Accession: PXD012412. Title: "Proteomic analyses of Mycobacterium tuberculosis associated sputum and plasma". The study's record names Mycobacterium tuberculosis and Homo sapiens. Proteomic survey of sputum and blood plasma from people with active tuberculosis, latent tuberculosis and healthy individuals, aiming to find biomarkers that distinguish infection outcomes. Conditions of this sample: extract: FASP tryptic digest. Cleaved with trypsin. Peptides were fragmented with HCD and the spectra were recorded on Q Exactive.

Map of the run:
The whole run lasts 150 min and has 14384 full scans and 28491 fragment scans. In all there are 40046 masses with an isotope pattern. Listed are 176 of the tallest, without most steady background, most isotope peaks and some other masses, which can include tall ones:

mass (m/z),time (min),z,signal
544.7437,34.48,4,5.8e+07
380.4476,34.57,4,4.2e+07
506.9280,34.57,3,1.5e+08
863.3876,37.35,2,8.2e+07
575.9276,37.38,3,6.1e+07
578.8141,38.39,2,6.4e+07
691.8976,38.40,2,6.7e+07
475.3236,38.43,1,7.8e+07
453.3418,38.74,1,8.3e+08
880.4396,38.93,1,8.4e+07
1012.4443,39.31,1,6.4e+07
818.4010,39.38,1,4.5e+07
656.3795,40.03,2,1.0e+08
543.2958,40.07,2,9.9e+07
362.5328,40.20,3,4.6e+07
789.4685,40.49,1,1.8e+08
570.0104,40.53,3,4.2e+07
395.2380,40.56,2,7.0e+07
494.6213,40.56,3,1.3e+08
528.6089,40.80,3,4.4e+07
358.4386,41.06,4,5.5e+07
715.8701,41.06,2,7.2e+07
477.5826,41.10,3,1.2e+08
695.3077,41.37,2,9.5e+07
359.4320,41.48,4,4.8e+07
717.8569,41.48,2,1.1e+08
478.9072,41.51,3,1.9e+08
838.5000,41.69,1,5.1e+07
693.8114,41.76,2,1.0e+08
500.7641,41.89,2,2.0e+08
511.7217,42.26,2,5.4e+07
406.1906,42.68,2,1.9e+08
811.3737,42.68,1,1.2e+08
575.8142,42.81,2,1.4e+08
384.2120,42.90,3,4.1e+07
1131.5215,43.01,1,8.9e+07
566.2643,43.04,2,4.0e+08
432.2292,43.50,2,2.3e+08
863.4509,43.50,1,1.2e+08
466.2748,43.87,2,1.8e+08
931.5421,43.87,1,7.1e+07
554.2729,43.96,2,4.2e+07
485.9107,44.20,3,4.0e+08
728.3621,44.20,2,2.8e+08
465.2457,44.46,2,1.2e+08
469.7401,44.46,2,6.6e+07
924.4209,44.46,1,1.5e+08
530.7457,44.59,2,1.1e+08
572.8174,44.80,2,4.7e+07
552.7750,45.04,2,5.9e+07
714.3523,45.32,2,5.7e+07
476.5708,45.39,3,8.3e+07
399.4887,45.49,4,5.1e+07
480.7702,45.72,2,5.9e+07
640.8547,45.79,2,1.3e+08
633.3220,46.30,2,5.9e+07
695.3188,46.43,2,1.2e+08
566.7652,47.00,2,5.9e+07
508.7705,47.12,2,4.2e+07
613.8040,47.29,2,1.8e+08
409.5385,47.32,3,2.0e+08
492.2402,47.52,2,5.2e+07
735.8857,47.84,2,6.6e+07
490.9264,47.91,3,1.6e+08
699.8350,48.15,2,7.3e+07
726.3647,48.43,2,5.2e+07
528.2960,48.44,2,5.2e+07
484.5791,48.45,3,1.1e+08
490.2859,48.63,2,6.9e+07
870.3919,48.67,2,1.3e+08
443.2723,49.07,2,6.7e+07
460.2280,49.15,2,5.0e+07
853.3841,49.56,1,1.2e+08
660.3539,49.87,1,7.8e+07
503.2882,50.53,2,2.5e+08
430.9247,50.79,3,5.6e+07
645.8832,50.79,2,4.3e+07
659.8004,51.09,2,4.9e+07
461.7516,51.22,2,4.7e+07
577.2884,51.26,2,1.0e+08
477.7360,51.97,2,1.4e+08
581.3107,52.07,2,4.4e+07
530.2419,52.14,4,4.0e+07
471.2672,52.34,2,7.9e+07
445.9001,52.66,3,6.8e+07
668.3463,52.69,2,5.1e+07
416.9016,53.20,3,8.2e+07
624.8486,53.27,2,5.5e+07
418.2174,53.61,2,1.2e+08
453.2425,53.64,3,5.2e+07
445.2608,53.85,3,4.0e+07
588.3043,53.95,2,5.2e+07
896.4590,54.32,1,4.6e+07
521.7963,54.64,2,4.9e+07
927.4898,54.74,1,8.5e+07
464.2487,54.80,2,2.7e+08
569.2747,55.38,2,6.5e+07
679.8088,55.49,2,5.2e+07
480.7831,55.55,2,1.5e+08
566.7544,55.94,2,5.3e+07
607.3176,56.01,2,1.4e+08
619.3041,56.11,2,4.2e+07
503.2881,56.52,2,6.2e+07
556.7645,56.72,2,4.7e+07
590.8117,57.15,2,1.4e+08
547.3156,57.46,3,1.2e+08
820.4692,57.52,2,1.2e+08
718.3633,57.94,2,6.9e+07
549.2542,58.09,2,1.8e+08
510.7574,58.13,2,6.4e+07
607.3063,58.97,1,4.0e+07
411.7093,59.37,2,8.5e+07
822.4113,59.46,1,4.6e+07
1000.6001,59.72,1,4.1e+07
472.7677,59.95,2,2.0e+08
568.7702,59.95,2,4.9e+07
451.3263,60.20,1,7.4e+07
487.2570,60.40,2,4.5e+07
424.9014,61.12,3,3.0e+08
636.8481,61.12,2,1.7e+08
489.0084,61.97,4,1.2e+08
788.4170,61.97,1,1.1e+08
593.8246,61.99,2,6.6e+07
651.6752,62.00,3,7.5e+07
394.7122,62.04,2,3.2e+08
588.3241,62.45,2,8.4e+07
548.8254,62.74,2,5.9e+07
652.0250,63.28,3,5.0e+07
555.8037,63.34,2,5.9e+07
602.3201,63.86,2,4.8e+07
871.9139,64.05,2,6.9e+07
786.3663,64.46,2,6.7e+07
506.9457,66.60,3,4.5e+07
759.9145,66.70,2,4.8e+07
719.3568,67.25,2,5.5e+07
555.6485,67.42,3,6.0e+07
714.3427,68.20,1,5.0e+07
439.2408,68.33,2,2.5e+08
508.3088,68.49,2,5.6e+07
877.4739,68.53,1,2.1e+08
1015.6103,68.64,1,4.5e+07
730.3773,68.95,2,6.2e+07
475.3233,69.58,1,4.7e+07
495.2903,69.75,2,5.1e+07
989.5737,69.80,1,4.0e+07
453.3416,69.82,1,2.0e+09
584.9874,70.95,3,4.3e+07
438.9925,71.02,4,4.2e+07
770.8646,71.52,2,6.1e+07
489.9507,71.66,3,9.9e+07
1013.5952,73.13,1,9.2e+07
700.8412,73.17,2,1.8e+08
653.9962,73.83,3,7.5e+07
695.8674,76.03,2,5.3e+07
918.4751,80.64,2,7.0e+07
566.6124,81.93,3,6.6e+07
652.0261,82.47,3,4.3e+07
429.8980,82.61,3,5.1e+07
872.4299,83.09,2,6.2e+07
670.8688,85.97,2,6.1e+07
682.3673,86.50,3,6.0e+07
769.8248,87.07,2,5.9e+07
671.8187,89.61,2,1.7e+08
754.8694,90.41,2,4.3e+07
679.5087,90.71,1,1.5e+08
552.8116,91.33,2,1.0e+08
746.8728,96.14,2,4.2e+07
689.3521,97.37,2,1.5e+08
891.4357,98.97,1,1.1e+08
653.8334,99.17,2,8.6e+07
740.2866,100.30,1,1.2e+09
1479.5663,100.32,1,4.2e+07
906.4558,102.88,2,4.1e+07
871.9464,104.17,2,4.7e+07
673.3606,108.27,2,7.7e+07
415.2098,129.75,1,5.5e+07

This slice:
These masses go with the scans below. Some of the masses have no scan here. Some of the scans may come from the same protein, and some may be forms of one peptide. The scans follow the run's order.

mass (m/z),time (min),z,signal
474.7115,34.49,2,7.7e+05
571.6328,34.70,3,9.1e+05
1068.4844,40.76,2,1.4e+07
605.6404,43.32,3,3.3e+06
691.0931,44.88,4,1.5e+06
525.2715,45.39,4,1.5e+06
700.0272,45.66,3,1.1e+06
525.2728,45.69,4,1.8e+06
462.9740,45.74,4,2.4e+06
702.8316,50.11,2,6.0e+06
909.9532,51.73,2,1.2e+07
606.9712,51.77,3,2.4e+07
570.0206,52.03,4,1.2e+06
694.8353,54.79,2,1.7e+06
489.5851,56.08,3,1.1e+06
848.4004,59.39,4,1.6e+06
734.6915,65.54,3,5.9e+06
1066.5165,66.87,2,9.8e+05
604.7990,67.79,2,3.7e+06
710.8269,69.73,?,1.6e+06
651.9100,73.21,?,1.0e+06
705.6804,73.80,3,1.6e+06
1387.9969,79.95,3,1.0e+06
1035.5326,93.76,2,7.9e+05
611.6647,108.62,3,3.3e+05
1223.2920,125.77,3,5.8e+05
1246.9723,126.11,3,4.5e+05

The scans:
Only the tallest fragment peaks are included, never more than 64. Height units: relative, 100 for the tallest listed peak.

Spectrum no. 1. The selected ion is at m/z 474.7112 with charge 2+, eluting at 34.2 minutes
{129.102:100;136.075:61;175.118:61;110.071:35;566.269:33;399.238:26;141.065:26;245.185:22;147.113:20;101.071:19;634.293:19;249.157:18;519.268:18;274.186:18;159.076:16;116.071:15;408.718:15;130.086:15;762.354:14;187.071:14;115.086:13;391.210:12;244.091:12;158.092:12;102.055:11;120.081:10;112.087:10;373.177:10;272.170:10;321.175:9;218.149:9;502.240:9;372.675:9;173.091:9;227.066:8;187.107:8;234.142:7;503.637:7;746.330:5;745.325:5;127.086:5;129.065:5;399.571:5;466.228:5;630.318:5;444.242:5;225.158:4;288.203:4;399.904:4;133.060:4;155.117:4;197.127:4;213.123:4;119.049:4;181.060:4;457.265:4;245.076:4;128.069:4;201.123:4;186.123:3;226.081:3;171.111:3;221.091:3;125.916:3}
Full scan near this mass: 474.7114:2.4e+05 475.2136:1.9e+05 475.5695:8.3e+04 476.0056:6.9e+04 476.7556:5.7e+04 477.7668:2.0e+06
Call: ADQDQCIR (0.99)
From: Haptoglobin (HP, P00738)
Peaks accounted for:
y1: 175.118
imm. Q: 101.071
y5: 634.293
y4: 519.268
a2: 159.076
y6: 762.354
b2: 187.071
y3: 391.210
y1-17: 158.092
imm. R-17: 112.087
y4-17: 502.240
y6-18(2+): 372.675
y6-17: 745.325
y2: 288.203

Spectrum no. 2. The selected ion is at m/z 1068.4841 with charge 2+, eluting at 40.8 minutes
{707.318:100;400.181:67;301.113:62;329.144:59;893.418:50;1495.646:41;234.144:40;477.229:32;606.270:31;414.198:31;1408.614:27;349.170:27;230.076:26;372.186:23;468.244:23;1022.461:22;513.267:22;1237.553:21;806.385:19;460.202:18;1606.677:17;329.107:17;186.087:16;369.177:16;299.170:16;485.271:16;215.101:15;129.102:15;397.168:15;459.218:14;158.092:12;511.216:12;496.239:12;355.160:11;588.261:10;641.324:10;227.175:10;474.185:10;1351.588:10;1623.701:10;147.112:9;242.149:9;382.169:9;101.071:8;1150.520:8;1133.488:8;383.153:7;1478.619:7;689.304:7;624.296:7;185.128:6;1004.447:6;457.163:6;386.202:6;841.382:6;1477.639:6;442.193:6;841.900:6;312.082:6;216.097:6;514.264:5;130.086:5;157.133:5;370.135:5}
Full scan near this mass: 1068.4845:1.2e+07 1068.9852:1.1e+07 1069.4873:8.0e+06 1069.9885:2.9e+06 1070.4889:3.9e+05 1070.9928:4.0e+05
Call: VDNALQSGNSQESVTEQDSK (0.99)
From: Immunoglobulin kappa light chain (P0DOX7) (or a close relative)
Peaks accounted for:
y6: 707.318
b4: 400.181
internal DNA: 301.113
b3: 329.144
y8: 893.418
y14: 1495.646
y2: 234.144
y4: 477.229
y5: 606.270
internal DNAL: 414.198
y13: 1408.614
y3: 349.170
internal DN: 230.076
a4: 372.186
y9: 1022.461
b5: 513.267
y11: 1237.553
y7: 806.385
y4-17: 460.202
y15-17: 1606.677
internal NA: 186.087
internal NAL: 299.170
a5: 485.271
b2: 215.101
y1-18: 129.102
y4-18: 459.218
internal NA-28: 158.092
b5-17: 496.239
y5-18: 588.261
b6: 641.324
internal TEQD: 474.185
y12: 1351.588
y15: 1623.701
y1: 147.112
internal LQ: 242.149
b4-18: 382.169
imm. Q: 101.071
y10: 1150.520
y10-17: 1133.488
b4-17: 383.153
y14-17: 1478.619
y6-18: 689.304
b6-17: 624.296
internal AL: 185.128
y9-18: 1004.447
internal LQSG: 386.202
y14-18: 1477.639
internal QS: 216.097
y1-17: 130.086
internal AL-28: 157.133

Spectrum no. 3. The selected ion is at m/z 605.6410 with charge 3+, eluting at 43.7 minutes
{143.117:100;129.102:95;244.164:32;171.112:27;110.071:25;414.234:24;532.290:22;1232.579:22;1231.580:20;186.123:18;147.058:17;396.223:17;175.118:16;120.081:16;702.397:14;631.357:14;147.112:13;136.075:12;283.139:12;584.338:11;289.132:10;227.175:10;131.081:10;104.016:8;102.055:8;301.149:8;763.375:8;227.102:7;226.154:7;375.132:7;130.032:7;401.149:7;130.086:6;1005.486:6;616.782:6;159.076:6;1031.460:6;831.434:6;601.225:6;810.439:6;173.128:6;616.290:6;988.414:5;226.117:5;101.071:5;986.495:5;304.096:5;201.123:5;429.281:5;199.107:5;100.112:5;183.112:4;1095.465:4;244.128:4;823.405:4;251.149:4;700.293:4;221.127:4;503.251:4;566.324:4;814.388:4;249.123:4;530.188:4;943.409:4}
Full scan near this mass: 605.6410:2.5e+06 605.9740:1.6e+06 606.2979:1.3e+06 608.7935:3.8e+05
Call: AVGDKLPEC[+71.0371]EAVCGKPK (0.90)
From: Haptoglobin (HP, P00738) (or a close relative)
Peaks accounted for:
a2: 143.117
y1-18: 129.102
y2: 244.164
b2: 171.112
internal GDKL: 414.234
y5: 532.290
y11 iso1: 1232.579
y11: 1231.580
y7: 702.397
y6: 631.357
y1: 147.112
b6: 584.338
internal CGK: 289.132
imm. E: 102.055
internal GDK: 301.149
y2-18: 226.154
internal C[+71.0371]EA: 375.132
internal PEC[+71.0371]: 401.149
y1-17: 130.086
y9: 1005.486
y8: 831.434
internal PEC[+71.0371]EA: 601.225
b8: 810.439
y11(2+): 616.290
y4: 429.281
internal PEC[+71.0371]EAV: 700.293
y9(2+): 503.251
b6-18: 566.324
y15-17(2+): 814.388
internal PEC[+71.0371]E: 530.188

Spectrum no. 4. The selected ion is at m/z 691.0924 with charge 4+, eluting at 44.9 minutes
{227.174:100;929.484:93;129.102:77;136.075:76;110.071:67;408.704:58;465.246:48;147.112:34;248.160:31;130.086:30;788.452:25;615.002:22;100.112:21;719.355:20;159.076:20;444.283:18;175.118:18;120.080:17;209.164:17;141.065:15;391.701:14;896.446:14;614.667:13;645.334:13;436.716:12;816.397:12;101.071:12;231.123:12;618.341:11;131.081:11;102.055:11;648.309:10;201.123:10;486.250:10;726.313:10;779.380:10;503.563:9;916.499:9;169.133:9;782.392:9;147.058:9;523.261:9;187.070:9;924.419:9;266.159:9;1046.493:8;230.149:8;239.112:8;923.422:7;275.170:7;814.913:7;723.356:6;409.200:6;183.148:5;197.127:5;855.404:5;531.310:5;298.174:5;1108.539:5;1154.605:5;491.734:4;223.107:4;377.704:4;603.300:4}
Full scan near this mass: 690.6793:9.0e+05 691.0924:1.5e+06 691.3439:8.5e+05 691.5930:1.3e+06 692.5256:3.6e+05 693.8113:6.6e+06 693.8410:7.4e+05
Call: ADYEKHKVYAC[+71.0371]EVTHQGLSSPVTK (0.70)
From: Immunoglobulin kappa light chain (P0DOX7) (or a close relative), if the peptide is right
Peaks accounted for:
y1-18: 129.102
imm. Y: 136.075
imm. H: 110.071
y1: 147.112
y2: 248.160
y1-17: 130.086
y8: 788.452
a2: 159.076
y4: 444.283
b7(2+): 436.716
imm. Q: 101.071
y6: 618.341
imm. E: 102.055
b8(2+): 486.250
b6-18: 726.313
b12(3+): 503.563
y9: 916.499
b2: 187.070
y5(2+): 266.159
y2-18: 230.149
b15(2+): 923.422
b7-17: 855.404
y5: 531.310
internal PVT: 298.174
y11: 1154.605
b10(2+): 603.300

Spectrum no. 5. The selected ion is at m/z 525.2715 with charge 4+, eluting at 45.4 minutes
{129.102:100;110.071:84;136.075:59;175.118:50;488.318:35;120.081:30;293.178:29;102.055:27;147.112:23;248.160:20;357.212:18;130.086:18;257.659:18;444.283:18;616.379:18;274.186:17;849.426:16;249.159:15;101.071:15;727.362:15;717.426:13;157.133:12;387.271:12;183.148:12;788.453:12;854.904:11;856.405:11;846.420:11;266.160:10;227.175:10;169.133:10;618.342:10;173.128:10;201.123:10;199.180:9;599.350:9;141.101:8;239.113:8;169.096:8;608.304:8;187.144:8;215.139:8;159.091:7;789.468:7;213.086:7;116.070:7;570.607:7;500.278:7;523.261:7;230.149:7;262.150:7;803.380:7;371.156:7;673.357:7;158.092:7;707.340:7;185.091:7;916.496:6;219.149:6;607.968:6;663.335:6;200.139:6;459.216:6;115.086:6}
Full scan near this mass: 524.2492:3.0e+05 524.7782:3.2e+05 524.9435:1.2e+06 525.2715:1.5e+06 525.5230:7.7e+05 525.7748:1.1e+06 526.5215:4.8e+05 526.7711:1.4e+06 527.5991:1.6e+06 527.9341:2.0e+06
Call: HKVYACE[+14.0157]VTHQGLSSPVTK (0.25); else HK[+14.0157]VYACEVTHQGLSSPVTK (0.10)
From: Immunoglobulin kappa light chain (P0DOX7) (or a close relative), if the peptide is right
Fragments explained for the leading candidate:
y1-18: 129.102
imm. H: 110.071
imm. Y: 136.075
y1: 147.112
y2: 248.160
y7-18(2+): 357.212
y1-17: 130.086
y4: 444.283
imm. Q: 101.071
y8: 788.453
b2: 266.160
y6: 618.342
y2-17(2+): 116.070
b9(2+): 523.261
y2-18: 230.149
y9: 916.496

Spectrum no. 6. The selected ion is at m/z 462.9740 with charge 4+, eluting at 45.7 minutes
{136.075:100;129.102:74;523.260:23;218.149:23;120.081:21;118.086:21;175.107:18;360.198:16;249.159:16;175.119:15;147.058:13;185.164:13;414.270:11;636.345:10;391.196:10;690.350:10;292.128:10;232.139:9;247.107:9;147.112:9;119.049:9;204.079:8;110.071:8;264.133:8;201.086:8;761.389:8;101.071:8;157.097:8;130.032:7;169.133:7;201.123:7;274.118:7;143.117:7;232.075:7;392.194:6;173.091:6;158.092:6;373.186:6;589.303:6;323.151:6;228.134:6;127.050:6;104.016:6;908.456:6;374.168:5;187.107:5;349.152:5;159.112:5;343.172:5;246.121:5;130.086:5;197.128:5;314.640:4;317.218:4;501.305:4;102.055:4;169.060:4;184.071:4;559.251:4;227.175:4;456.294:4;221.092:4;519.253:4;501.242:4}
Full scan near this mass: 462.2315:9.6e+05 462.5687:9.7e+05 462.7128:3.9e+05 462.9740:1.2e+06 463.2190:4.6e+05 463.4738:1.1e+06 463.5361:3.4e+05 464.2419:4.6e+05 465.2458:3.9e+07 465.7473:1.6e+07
Call: CITCIYYLNKNWDAK isolated at M+1 (0.65)
From: Prolyl hydroxylase EGLN3 (EGLN3, Q9H6Z9), if the peptide is right
Peaks accounted for:
imm. Y: 136.075
y1-18: 129.102
y2: 218.149
internal YLN: 391.196
y1: 147.112
y6: 761.389
y2-17: 201.123
y1-17: 130.086
y4: 519.253
y4-18: 501.242

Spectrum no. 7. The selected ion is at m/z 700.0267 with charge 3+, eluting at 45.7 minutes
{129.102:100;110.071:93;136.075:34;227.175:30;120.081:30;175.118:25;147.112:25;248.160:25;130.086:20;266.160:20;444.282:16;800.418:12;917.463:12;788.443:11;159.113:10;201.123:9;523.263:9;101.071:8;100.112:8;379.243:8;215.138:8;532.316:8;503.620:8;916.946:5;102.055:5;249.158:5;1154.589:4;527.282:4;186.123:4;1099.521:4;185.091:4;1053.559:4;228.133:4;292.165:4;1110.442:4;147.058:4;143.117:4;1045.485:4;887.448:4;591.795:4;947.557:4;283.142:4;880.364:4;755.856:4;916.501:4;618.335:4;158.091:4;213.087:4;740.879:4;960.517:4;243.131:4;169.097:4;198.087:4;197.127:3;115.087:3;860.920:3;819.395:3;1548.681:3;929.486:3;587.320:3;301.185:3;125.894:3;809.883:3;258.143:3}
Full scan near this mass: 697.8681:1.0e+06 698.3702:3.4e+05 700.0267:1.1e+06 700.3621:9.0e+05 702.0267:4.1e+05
Call: HKVYACE[+14.0157]VTHQGLSSPVTK (0.20); else HK[+14.0157]VYACEVTHQGLSSPVTK (0.05)
From: Immunoglobulin kappa light chain (P0DOX7) (or a close relative), if the peptide is right
Fragments explained for the leading candidate:
y1-18: 129.102
imm. H: 110.071
imm. Y: 136.075
y1: 147.112
y2: 248.160
y1-17: 130.086
b2: 266.160
y4: 444.282
b17-17(2+): 917.463
y8: 788.443
internal VT: 201.123
b9(2+): 523.263
imm. Q: 101.071
internal E[+14.0157]V-28: 215.138
y17(2+): 916.946
y10(2+): 527.282
internal SP: 185.091
y10: 1053.559
b10(2+): 591.795
y9: 916.501
y6: 618.335
b13(2+): 740.879
internal E[+14.0157]V: 243.131
internal PV: 197.127
b15-17(2+): 819.395
internal GLS: 258.143

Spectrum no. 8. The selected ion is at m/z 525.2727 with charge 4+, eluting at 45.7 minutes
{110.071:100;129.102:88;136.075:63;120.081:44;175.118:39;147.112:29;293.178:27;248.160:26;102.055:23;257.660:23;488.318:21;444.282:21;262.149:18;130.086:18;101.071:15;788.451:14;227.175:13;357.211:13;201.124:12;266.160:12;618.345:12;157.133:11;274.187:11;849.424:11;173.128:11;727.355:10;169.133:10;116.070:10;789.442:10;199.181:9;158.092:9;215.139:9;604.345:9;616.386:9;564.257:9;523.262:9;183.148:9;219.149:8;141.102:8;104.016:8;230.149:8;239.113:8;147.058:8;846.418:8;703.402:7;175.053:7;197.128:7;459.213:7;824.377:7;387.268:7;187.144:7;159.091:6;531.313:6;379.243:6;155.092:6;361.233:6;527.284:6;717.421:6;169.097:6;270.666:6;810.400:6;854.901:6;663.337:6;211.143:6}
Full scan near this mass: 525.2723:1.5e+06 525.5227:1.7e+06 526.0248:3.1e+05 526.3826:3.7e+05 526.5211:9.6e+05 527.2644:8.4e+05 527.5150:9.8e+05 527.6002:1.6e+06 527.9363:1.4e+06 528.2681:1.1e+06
Call: HK[+14.0157]VYACEVTHQGLSSPVTK (0.30)
From: Immunoglobulin kappa light chain (P0DOX7) (or a close relative), if the peptide is right
Peaks accounted for:
imm. H: 110.071
y1-18: 129.102
imm. Y: 136.075
y1: 147.112
y2: 248.160
imm. E: 102.055
y4: 444.282
y1-17: 130.086
imm. Q: 101.071
y8: 788.451
y7-18(2+): 357.211
y5(2+): 266.160
y6: 618.345
y2-17(2+): 116.070
b9(2+): 523.262
y2-18: 230.149
y5: 531.313
b3: 379.243
b3-18: 361.233
y10(2+): 527.284

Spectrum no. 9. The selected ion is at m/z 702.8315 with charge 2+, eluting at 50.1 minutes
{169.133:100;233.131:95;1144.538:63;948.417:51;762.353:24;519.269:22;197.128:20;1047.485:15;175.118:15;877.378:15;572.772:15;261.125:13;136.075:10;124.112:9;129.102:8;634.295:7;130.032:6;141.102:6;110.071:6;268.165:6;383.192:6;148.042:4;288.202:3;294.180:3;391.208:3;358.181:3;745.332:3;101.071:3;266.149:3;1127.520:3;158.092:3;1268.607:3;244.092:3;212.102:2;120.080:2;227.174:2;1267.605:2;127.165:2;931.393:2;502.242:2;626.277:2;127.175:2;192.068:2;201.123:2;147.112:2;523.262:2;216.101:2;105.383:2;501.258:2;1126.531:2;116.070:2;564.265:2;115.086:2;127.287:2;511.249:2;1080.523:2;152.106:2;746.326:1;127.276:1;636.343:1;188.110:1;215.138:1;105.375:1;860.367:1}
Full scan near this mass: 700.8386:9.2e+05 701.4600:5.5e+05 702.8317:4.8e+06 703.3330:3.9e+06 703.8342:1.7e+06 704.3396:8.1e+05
Against scan 1, this peptide measures about 456.24 Da heavier. Recurring here: that scan's y1, y2, y3, y4, y5 and y6.
Call: M[+15.9949]LPVADQDQCIR (0.99)
From: Haptoglobin (HP, P00738)
Peaks accounted for:
a2: 233.131
y10: 1144.538
y8: 948.417
y6: 762.353
y4: 519.269
b2-64: 197.128
y9: 1047.485
y1: 175.118
y7: 877.378
y10(2+): 572.772
b2: 261.125
y5: 634.295
internal PVA: 268.165
internal PVAD: 383.192
y2: 288.202
b3-64: 294.180
y3: 391.208
b3: 358.181
y6-17: 745.332
imm. Q: 101.071
y10-17: 1127.520
y1-17: 158.092
internal DQ: 244.092
y8-17: 931.393
y4-17: 502.242
internal PVADQD: 626.277
y4-18: 501.258
y10-18: 1126.531
y10-17(2+): 564.265
internal PVADQ: 511.249

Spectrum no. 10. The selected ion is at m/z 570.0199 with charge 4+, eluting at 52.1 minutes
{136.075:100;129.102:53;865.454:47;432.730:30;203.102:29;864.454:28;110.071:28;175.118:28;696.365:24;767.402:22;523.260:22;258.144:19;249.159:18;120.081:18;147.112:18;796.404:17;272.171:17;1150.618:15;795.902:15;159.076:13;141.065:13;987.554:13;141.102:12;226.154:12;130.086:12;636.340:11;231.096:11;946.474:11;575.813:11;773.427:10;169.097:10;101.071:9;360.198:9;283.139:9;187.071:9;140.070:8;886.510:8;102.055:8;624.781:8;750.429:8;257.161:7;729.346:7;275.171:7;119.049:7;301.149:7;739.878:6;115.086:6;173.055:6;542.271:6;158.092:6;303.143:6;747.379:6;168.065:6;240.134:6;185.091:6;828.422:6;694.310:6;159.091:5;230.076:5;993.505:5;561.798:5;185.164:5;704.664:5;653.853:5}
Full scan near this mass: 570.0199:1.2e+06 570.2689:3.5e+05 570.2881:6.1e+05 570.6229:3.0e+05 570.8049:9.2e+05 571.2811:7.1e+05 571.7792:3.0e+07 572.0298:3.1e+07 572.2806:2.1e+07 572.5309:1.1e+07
Call: ADDGCPKPPEIAHGYVEHSVR (0.90)
From: Haptoglobin (HP, P00738)
Peaks accounted for:
imm. Y: 136.075
imm. H: 110.071
y1: 175.118
y14(2+) iso1: 796.404
y14(2+): 795.902
a2: 159.076
y8: 946.474
b2: 187.071
imm. E: 102.055
y2-17: 257.161
y9(2+): 542.271
y1-17: 158.092
y13(2+): 747.379

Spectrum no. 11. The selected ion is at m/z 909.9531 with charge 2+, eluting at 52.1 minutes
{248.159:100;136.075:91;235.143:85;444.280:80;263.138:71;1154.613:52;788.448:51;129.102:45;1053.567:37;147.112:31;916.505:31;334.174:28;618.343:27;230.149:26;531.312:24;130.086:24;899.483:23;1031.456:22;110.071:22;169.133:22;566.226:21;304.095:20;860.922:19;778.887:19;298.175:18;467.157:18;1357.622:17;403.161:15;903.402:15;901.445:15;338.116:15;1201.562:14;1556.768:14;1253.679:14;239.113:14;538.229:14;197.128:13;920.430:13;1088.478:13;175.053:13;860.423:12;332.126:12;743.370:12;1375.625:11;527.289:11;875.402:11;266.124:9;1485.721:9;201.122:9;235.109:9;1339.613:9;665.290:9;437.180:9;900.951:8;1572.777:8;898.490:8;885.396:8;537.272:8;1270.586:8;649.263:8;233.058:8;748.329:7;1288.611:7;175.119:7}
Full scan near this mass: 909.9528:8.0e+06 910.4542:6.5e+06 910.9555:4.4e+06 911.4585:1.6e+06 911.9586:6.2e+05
Call: VYACEVTHQGLSSPVTK (0.99)
From: Immunoglobulin kappa light chain (P0DOX7) (or a close relative)
Peaks accounted for:
y2: 248.159
imm. Y: 136.075
a2: 235.143
y4: 444.280
b2: 263.138
y11: 1154.613
y8: 788.448
y1-18: 129.102
y10: 1053.567
y1: 147.112
y9: 916.505
b3: 334.174
y6: 618.343
y2-18: 230.149
y5: 531.312
y1-17: 130.086
y9-17: 899.483
b9: 1031.456
imm. H: 110.071
internal PV-28: 169.133
b5: 566.226
internal ACE: 304.095
y16(2+) iso1: 860.922
y15(2+): 778.887
internal PVT: 298.175
internal YACE: 467.157
b13-18: 1357.622
internal ACEV: 403.161
b8: 903.402
prec-17(2+): 901.445
internal YAC: 338.116
b11: 1201.562
y15: 1556.768
y12: 1253.679
internal TH: 239.113
a5: 538.229
internal PV: 197.128
b10: 1088.478
internal AC: 175.053
y16(2+): 860.423
internal CEV: 332.126
y14(2+): 743.370
b13: 1375.625
y10(2+): 527.289
a8: 875.402
internal HQ: 266.124
y14: 1485.721
internal VT: 201.122
internal YA: 235.109
b6: 665.290
b4: 437.180
prec-18(2+): 900.951
y9-18: 898.490
b8-18: 885.396
b12-18: 1270.586
internal CE: 233.058
b7-18: 748.329

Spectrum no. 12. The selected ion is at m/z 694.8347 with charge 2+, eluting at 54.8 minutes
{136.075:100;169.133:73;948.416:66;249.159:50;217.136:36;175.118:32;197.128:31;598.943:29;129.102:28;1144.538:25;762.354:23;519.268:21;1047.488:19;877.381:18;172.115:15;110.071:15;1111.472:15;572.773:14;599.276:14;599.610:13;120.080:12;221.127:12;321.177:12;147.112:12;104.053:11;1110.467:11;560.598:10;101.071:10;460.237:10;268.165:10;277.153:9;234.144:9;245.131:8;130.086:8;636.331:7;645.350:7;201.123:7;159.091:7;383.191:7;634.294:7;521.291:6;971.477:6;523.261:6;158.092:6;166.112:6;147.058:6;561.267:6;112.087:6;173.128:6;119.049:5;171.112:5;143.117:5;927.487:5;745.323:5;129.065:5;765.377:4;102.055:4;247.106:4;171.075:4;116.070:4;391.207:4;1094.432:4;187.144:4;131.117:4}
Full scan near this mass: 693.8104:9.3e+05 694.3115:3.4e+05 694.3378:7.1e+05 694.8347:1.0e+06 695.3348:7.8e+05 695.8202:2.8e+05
Compared with scan 9, the neutral mass is about 15.99 Da lighter. Shared peaks include scan 9's y4, y5, y6, y7, y8, y9, y10 and y10(2+). Moved by the same mass: that scan's b2 to 245.131.
Call: MLPVADQDQCIR (0.99)
From: Haptoglobin (HP, P00738)
Peaks accounted for:
y8: 948.416
a2: 217.136
y1: 175.118
y10: 1144.538
y6: 762.354
y4: 519.268
y9: 1047.488
y7: 877.381
y10(2+): 572.773
imm. M: 104.053
imm. Q: 101.071
internal PVA: 268.165
b2: 245.131
internal PVAD: 383.191
y5: 634.294
y1-17: 158.092
imm. R-17: 112.087
y6-17: 745.323
y3: 391.207

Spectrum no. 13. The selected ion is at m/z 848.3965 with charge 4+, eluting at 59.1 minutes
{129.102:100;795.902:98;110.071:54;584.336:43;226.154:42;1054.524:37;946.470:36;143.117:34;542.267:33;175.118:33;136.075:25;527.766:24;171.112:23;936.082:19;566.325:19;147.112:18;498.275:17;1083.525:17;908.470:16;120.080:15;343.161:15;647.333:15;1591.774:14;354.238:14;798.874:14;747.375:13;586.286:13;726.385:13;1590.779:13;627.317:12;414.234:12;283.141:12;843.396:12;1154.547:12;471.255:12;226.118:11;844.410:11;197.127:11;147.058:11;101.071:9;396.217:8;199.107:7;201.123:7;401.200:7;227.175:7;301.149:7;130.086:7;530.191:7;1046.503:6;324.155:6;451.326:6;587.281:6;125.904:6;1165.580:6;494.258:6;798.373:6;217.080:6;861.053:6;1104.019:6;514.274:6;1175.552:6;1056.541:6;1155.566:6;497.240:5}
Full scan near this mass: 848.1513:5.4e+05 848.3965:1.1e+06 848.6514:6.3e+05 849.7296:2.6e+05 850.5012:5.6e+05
Call: no confident match

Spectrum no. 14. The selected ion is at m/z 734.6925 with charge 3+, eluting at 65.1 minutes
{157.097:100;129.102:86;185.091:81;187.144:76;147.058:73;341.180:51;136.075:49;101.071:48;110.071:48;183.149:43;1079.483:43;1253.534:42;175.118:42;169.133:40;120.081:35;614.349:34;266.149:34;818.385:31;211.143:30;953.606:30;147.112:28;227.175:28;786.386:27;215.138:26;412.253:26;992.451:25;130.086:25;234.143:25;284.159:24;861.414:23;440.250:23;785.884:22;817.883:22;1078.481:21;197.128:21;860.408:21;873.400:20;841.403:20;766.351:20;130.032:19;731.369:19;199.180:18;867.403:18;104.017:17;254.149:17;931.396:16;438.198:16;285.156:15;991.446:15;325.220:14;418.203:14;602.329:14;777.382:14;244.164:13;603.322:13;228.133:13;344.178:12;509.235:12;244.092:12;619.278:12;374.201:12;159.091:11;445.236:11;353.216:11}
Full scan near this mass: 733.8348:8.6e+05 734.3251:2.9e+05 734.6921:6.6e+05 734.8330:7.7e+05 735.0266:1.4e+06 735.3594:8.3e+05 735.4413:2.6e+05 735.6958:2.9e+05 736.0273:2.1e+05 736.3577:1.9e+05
Call: SPVGVQPILNEHTFC[+71.0371]AGM[+15.9949]SK (0.70)
From: Haptoglobin (HP, P00738), if the peptide is right
Peaks accounted for:
a2: 157.097
y1-18: 129.102
b2: 185.091
b4: 341.180
imm. Q: 101.071
imm. H: 110.071
imm. F: 120.081
b3-18: 266.149
y14(2+) iso1: 818.385
y1: 147.112
y14-64(2+) iso1: 786.386
a5: 412.253
y1-17: 130.086
y2: 234.143
b3: 284.159
b5: 440.250
y14-64(2+): 785.884
y14(2+): 817.883
y15-17(2+): 873.400
y7-64: 766.351
y8-64: 867.403
internal PVG: 254.149
y8: 931.396
y4: 438.198
internal GVQ: 285.156
y5: 509.235
y4-64: 374.201
y5-64: 445.236
internal PVGV: 353.216

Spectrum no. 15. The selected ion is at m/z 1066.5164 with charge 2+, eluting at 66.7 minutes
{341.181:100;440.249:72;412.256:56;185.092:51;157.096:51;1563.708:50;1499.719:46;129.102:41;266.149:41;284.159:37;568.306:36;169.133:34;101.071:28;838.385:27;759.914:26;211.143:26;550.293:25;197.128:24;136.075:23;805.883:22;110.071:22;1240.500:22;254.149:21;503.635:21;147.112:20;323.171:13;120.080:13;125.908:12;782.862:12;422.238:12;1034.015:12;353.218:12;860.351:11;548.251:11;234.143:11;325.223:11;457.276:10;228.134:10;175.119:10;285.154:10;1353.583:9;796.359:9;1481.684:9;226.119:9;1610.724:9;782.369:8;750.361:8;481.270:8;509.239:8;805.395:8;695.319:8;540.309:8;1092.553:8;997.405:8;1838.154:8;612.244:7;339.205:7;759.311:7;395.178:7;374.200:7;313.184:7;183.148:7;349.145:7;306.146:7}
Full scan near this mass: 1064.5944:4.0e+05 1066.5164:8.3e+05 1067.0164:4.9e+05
Call: SPVGVQPILNEHTFCAGM[+15.9949]SK isolated at M+1 (0.99)
From: Haptoglobin (HP, P00738)
Peaks accounted for:
b4: 341.181
b5: 440.249
a5: 412.256
b2: 185.092
a2: 157.096
y14: 1563.708
y14-64: 1499.719
y1-18: 129.102
b3-18: 266.149
b3: 284.159
b6: 568.306
internal PV-28: 169.133
imm. Q: 101.071
internal PI: 211.143
b6-18: 550.293
internal PV: 197.128
imm. H: 110.071
y11: 1240.500
internal PVG: 254.149
y1: 147.112
b4-18: 323.171
imm. F: 120.080
b5-18: 422.238
prec-64(2+): 1034.015
internal PVGV: 353.218
y8: 860.351
y2: 234.143
internal VQ: 228.134
internal GVQ: 285.154
y12: 1353.583
y8-64: 796.359
internal QP: 226.119
y14(2+): 782.369
y14-64(2+): 750.361
internal PVGVQ: 481.270
y5: 509.239
a6: 540.309
y9: 997.405
y6: 612.244
y7: 759.311
y4-64: 374.200
a4: 313.184
internal PI-28: 183.148

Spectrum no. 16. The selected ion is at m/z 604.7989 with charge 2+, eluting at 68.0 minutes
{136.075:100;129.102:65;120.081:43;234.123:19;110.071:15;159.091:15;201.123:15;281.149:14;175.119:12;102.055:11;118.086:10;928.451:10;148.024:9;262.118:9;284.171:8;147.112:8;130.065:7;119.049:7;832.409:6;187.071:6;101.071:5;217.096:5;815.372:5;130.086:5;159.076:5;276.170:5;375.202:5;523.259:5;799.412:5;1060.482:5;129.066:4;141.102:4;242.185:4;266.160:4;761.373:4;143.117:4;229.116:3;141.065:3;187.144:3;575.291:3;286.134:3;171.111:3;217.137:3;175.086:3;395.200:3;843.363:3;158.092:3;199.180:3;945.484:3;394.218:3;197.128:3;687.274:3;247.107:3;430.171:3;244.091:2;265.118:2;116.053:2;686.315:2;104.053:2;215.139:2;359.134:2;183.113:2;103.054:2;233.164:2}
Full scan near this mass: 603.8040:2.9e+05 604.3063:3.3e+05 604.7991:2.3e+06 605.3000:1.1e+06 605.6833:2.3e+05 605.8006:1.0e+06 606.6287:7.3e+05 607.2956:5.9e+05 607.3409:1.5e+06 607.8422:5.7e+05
Call: IKWGDAGAEYV (0.45)
From: Glyceraldehyde-3-phosphate dehydrogenase (GAPDH, P04406), if the peptide is right
Peaks accounted for:
imm. Y: 136.075
imm. W: 159.091
y2: 281.149
imm. E: 102.055
y1: 118.086
b9: 928.451
b8: 799.412
b2: 242.185
internal WGDA: 430.171
internal GDA: 244.091
internal WGD: 359.134

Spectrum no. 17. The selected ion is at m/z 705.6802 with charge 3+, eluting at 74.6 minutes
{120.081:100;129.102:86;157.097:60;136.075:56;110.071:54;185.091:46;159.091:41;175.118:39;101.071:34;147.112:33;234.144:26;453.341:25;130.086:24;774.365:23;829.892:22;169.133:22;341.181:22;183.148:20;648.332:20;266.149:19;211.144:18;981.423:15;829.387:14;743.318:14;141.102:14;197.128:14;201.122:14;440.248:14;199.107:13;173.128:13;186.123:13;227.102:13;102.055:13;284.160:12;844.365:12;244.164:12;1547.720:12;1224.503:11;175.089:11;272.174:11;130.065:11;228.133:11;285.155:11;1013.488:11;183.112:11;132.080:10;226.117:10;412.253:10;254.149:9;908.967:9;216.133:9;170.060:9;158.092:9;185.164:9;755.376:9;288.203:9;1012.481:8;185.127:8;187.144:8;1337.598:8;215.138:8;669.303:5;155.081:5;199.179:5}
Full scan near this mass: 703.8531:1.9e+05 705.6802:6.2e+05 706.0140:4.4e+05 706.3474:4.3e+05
Call: SPVGVQPILNEHTFCAGMSK (0.99)
From: Haptoglobin (HP, P00738)
Peaks accounted for:
imm. F: 120.081
y1-18: 129.102
a2: 157.097
imm. H: 110.071
b2: 185.091
imm. Q: 101.071
y1: 147.112
y2: 234.144
y1-17: 130.086
y14(2+): 774.365
y15-18(2+) iso1: 829.892
internal PV-28: 169.133
b4: 341.181
internal PI-28: 183.148
b7-17: 648.332
b3-18: 266.149
internal PI: 211.144
y9: 981.423
y15-18(2+): 829.387
y7: 743.318
internal PV: 197.128
b5: 440.248
imm. E: 102.055
b3: 284.160
y8: 844.365
y14: 1547.720
y11: 1224.503
internal VQ: 228.133
internal GVQ: 285.155
internal QP: 226.117
a5: 412.253
internal PVG: 254.149
y2-18: 216.133
y12: 1337.598
y12(2+): 669.303

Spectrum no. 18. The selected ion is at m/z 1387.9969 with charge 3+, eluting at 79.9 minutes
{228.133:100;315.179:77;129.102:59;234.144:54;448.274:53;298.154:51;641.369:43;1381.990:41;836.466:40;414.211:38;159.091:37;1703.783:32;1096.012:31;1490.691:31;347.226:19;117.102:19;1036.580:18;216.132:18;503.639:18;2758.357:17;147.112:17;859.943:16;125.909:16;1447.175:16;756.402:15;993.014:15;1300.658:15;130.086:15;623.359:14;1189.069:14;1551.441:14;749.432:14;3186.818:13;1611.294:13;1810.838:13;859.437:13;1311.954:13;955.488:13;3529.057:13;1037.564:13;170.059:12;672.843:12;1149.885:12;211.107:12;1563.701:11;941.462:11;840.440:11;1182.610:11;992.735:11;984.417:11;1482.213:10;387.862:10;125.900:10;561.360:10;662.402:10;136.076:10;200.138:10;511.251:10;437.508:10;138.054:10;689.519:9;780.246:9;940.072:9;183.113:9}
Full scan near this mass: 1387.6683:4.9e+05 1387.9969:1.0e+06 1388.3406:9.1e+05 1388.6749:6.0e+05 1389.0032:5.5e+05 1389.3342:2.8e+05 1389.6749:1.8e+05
Call: VQWKVDNALQSGN[+0.9840]SQESVTEQDSKDSTYSLSSTLTLSK (0.50); else VQWKVDNALQSGNSQ[+0.9840]ESVTEQDSKDSTYSLSSTLTLSK (0.35)
From: Immunoglobulin kappa light chain (P0DOX7) (or a close relative)
Fragments explained for the leading candidate:
b2: 228.133
internal WK: 315.179
y1-18: 129.102
y2: 234.144
y4: 448.274
b5: 641.369
prec-18(3+): 1381.990
y8: 836.466
b3: 414.211
imm. W: 159.091
y32(2+): 1703.783
y20(2+): 1096.012
y28(2+): 1490.691
y3: 347.226
y10: 1036.580
y2-18: 216.132
y1: 147.112
y16(2+) iso1: 859.943
y27(2+): 1447.175
b6: 756.402
y1-17: 130.086
b5-18: 623.359
y22(2+): 1189.069
y7: 749.432
y34(2+): 1810.838
y16(2+): 859.437
b2-17: 211.107
b28(2+): 1563.701
b8: 941.462
b10: 1182.610
y5: 561.360
y6: 662.402
imm. Y: 136.076
a2: 200.138

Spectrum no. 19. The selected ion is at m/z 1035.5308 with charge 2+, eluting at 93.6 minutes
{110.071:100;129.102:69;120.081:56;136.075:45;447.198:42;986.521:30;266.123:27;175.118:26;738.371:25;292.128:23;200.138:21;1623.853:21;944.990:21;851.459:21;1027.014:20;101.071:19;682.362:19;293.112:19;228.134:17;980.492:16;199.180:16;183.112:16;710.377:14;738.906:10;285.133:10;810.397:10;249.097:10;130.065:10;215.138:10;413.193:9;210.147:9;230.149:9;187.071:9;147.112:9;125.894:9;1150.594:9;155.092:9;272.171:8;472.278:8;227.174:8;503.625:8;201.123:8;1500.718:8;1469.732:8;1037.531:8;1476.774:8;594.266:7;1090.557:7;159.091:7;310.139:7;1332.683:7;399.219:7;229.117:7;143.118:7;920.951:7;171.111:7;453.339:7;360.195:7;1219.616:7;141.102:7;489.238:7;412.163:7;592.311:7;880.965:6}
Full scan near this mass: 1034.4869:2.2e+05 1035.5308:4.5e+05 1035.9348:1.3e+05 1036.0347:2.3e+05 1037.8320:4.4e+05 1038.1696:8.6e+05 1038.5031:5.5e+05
Call: TKLEEHLEGIVNIFHQY (0.98)
From: Protein S100-A12 (S100A12, P80511)
Peaks accounted for:
imm. H: 110.071
imm. F: 120.081
imm. Y: 136.075
y3: 447.198
internal HQ: 266.123
b6: 738.371
y2-18: 292.128
internal NI-28: 200.138
b14: 1623.853
b16(2+): 944.990
b7: 851.459
prec-17(2+): 1027.014
imm. Q: 101.071
b12(2+): 682.362
y2-17: 293.112
internal NI: 228.134
b8: 980.492
a6: 710.377
b13(2+): 738.906
internal FH: 285.133
internal FHQ: 413.193
b2: 230.149
internal EG: 187.071
b10: 1150.594
b4: 472.278
y12: 1469.732
b9: 1037.531
y4: 594.266
y9: 1090.557
y2: 310.139
y11: 1332.683
internal GI-28: 143.118
y15(2+): 920.951
internal GI: 171.111
y10: 1219.616
b15(2+): 880.965

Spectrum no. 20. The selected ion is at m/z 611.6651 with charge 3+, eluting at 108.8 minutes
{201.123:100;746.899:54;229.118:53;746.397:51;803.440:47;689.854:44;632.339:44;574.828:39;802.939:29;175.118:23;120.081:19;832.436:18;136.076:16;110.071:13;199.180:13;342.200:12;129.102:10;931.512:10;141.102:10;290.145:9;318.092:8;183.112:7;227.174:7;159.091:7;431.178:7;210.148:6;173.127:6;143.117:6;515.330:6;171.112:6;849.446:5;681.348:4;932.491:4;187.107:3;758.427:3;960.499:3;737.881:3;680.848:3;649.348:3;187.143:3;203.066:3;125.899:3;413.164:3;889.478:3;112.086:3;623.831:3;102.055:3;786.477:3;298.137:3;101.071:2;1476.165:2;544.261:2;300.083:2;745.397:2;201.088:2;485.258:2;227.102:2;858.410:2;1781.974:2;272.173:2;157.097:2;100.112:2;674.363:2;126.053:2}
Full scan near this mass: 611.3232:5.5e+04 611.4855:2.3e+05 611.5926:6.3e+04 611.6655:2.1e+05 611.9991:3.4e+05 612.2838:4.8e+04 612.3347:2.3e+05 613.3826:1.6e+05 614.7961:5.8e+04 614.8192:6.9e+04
Call: DLLLDDSLVSIFGNRR (0.90)
From: Peroxiredoxin-5, mitochondrial (PRDX5, P30044)
Peaks accounted for:
a2: 201.123
y13(2+) iso1: 746.899
b2: 229.118
y13(2+): 746.397
y14(2+) iso1: 803.440
y12(2+): 689.854
y11(2+): 632.339
y10(2+): 574.828
y14(2+): 802.939
y1: 175.118
imm. F: 120.081
y7-17: 832.436
internal LL-28: 199.180
b3: 342.200
y8-17: 931.512
internal DDS: 318.092
internal LL: 227.174
internal LDDS: 431.178
y12-17(2+): 681.348
internal VS: 187.107
y13-17(2+): 737.881
y12-18(2+): 680.848
y5: 649.348
internal DS: 203.066
imm. R-17: 112.086
y11-17(2+): 623.831
internal DDS-18: 300.083
y4-17: 485.258

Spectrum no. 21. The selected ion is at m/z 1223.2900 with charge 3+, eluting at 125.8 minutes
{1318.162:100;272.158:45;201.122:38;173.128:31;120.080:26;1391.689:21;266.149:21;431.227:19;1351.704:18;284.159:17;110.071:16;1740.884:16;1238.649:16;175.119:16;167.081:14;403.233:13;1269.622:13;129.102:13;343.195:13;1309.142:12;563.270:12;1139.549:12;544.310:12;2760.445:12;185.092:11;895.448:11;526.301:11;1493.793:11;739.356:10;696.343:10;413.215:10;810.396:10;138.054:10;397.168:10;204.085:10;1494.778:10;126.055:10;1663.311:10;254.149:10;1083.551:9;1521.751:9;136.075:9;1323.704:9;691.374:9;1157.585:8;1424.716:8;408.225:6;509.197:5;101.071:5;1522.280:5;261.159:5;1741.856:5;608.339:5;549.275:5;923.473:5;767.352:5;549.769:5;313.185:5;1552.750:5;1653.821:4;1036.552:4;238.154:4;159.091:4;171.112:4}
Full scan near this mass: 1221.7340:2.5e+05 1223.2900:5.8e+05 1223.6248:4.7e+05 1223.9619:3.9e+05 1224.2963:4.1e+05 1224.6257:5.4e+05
Call: TVAAPSVFIFPPSDEQLKSGTASVVCLLNNFYPR (0.98)
From: Immunoglobulin kappa light chain (P0DOX7) (or a close relative)
Peaks accounted for:
y24(2+): 1318.162
b3: 272.158
b2: 201.122
a2: 173.128
imm. F: 120.080
y25(2+): 1391.689
internal PSV-18: 266.149
internal PSVF: 431.227
internal PSV: 284.159
y16: 1740.884
y10: 1238.649
y1: 175.119
internal PS-18: 167.081
y23(2+): 1269.622
b4: 343.195
y24-18(2+): 1309.142
y9: 1139.549
internal PSVFI: 544.310
internal PS: 185.092
y5: 696.343
y6: 810.396
internal PPSD: 397.168
y30(2+): 1663.311
b3-18: 254.149
y27(2+): 1521.751
imm. Y: 136.075
internal PSVFIF: 691.374
b23-17(2+): 1157.585
y12: 1424.716
internal FIF: 408.225
imm. Q: 101.071
internal FI: 261.159
b7-18: 608.339
y7: 923.473
y15: 1653.821
y8: 1036.552
internal VA: 171.112

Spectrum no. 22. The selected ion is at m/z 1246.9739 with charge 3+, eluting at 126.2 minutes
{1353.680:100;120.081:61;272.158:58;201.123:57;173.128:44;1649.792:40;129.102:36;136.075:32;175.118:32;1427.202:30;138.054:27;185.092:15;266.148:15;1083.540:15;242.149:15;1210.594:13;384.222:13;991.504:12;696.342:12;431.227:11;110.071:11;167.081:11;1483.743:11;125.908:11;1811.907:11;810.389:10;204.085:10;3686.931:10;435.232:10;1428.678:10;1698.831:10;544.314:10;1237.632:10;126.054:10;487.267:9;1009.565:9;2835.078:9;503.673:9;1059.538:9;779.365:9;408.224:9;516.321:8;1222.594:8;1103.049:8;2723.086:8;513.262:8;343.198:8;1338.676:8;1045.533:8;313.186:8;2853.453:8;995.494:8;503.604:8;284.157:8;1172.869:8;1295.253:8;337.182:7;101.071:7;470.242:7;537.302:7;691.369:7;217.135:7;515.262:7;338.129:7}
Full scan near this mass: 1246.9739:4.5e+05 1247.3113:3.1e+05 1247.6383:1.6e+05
Call: TVAAPSVFIFPPSDEQLKSGTASVVC[+71.0371]LLNNFYPR (0.40)
From: Immunoglobulin kappa light chain (P0DOX7) (or a close relative), if the peptide is right
Peaks accounted for:
y24(2+): 1353.680
imm. F: 120.081
b3: 272.158
b2: 201.123
a2: 173.128
imm. Y: 136.075
y1: 175.118
y25(2+): 1427.202
internal PS: 185.092
internal PSV-18: 266.148
internal QL: 242.149
y9: 1210.594
y5: 696.342
internal PSVF: 431.227
internal PS-18: 167.081
y26(2+): 1483.743
y16: 1811.907
y6: 810.389
y3: 435.232
internal PSVFI: 544.314
internal FIF: 408.224
b4: 343.198
y25: 2853.453
internal PSV: 284.157
imm. Q: 101.071
internal C[+71.0371]LLN: 515.262

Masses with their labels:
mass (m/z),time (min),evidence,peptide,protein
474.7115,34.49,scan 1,ADQDQCIR,HP
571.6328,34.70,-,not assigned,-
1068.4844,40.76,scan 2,VDNALQSGNSQESVTEQDSK,Immunoglobulin kappa light chain (P0DOX7) (or a close relative)
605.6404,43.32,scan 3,AVGDKLPEC[+71.0371]EAVCGKPK,HP (or a close relative)
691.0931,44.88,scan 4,ADYEKHKVYAC[+71.0371]EVTHQGLSSPVTK (uncertain),"Immunoglobulin kappa light chain (P0DOX7) (or a close relative), if the peptide is right"
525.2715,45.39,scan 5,HKVYACE[+14.0157]VTHQGLSSPVTK (only a guess),"Immunoglobulin kappa light chain (P0DOX7) (or a close relative), if the peptide is right"
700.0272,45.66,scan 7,HKVYACE[+14.0157]VTHQGLSSPVTK (only a guess),"Immunoglobulin kappa light chain (P0DOX7) (or a close relative), if the peptide is right"
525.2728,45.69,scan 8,HK[+14.0157]VYACEVTHQGLSSPVTK (only a guess),"Immunoglobulin kappa light chain (P0DOX7) (or a close relative), if the peptide is right"
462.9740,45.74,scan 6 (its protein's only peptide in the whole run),CITCIYYLNKNWDAK isolated at M+1 (uncertain),"EGLN3, if the peptide is right (rests on one peptide)"
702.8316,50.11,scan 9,M[+15.9949]LPVADQDQCIR,HP
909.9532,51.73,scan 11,VYACEVTHQGLSSPVTK,Immunoglobulin kappa light chain (P0DOX7) (or a close relative)
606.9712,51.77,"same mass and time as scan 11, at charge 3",VYACEVTHQGLSSPVTK,Immunoglobulin kappa light chain (P0DOX7) (or a close relative)
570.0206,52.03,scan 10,ADDGCPKPPEIAHGYVEHSVR,HP
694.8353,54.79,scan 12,MLPVADQDQCIR,HP
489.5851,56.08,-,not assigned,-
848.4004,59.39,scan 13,not assigned,-
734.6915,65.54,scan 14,SPVGVQPILNEHTFC[+71.0371]AGM[+15.9949]SK (uncertain),"HP, if the peptide is right"
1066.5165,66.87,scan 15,SPVGVQPILNEHTFCAGM[+15.9949]SK isolated at M+1,HP
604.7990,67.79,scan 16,IKWGDAGAEYV (only a guess),"GAPDH, if the peptide is right"
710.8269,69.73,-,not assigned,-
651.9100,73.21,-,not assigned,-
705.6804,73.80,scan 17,SPVGVQPILNEHTFCAGMSK,HP
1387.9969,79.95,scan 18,VQWKVDNALQSGN[+0.9840]SQESVTEQDSKDSTYSLSSTLTLSK (site uncertain),Immunoglobulin kappa light chain (P0DOX7) (or a close relative)
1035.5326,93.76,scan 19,TKLEEHLEGIVNIFHQY,S100A12
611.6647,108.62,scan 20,DLLLDDSLVSIFGNRR,PRDX5
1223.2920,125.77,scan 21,TVAAPSVFIFPPSDEQLKSGTASVVCLLNNFYPR,Immunoglobulin kappa light chain (P0DOX7) (or a close relative)
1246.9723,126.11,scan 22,TVAAPSVFIFPPSDEQLKSGTASVVC[+71.0371]LLNNFYPR (only a guess),"Immunoglobulin kappa light chain (P0DOX7) (or a close relative), if the peptide is right"

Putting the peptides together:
- Scans 1, 3, 9, 10, 12, 15 and 17: 5 peptides of Haptoglobin (HP, P00738). These scans cover residues 29-49, 137-153, 300-311 and 326-345 of its 406 residues. 1 of the peptides could also come from a close relative. Scan 14 may belong here too.
- Scans 2, 11, 18 and 21: 4 peptides of Immunoglobulin kappa light chain (P0DOX7). These scans cover residues 109-142, 146-183 and 191-207 of its 214 residues. Each could also come from a close relative. Scans 4, 5, 7, 8 and 22 may belong here too.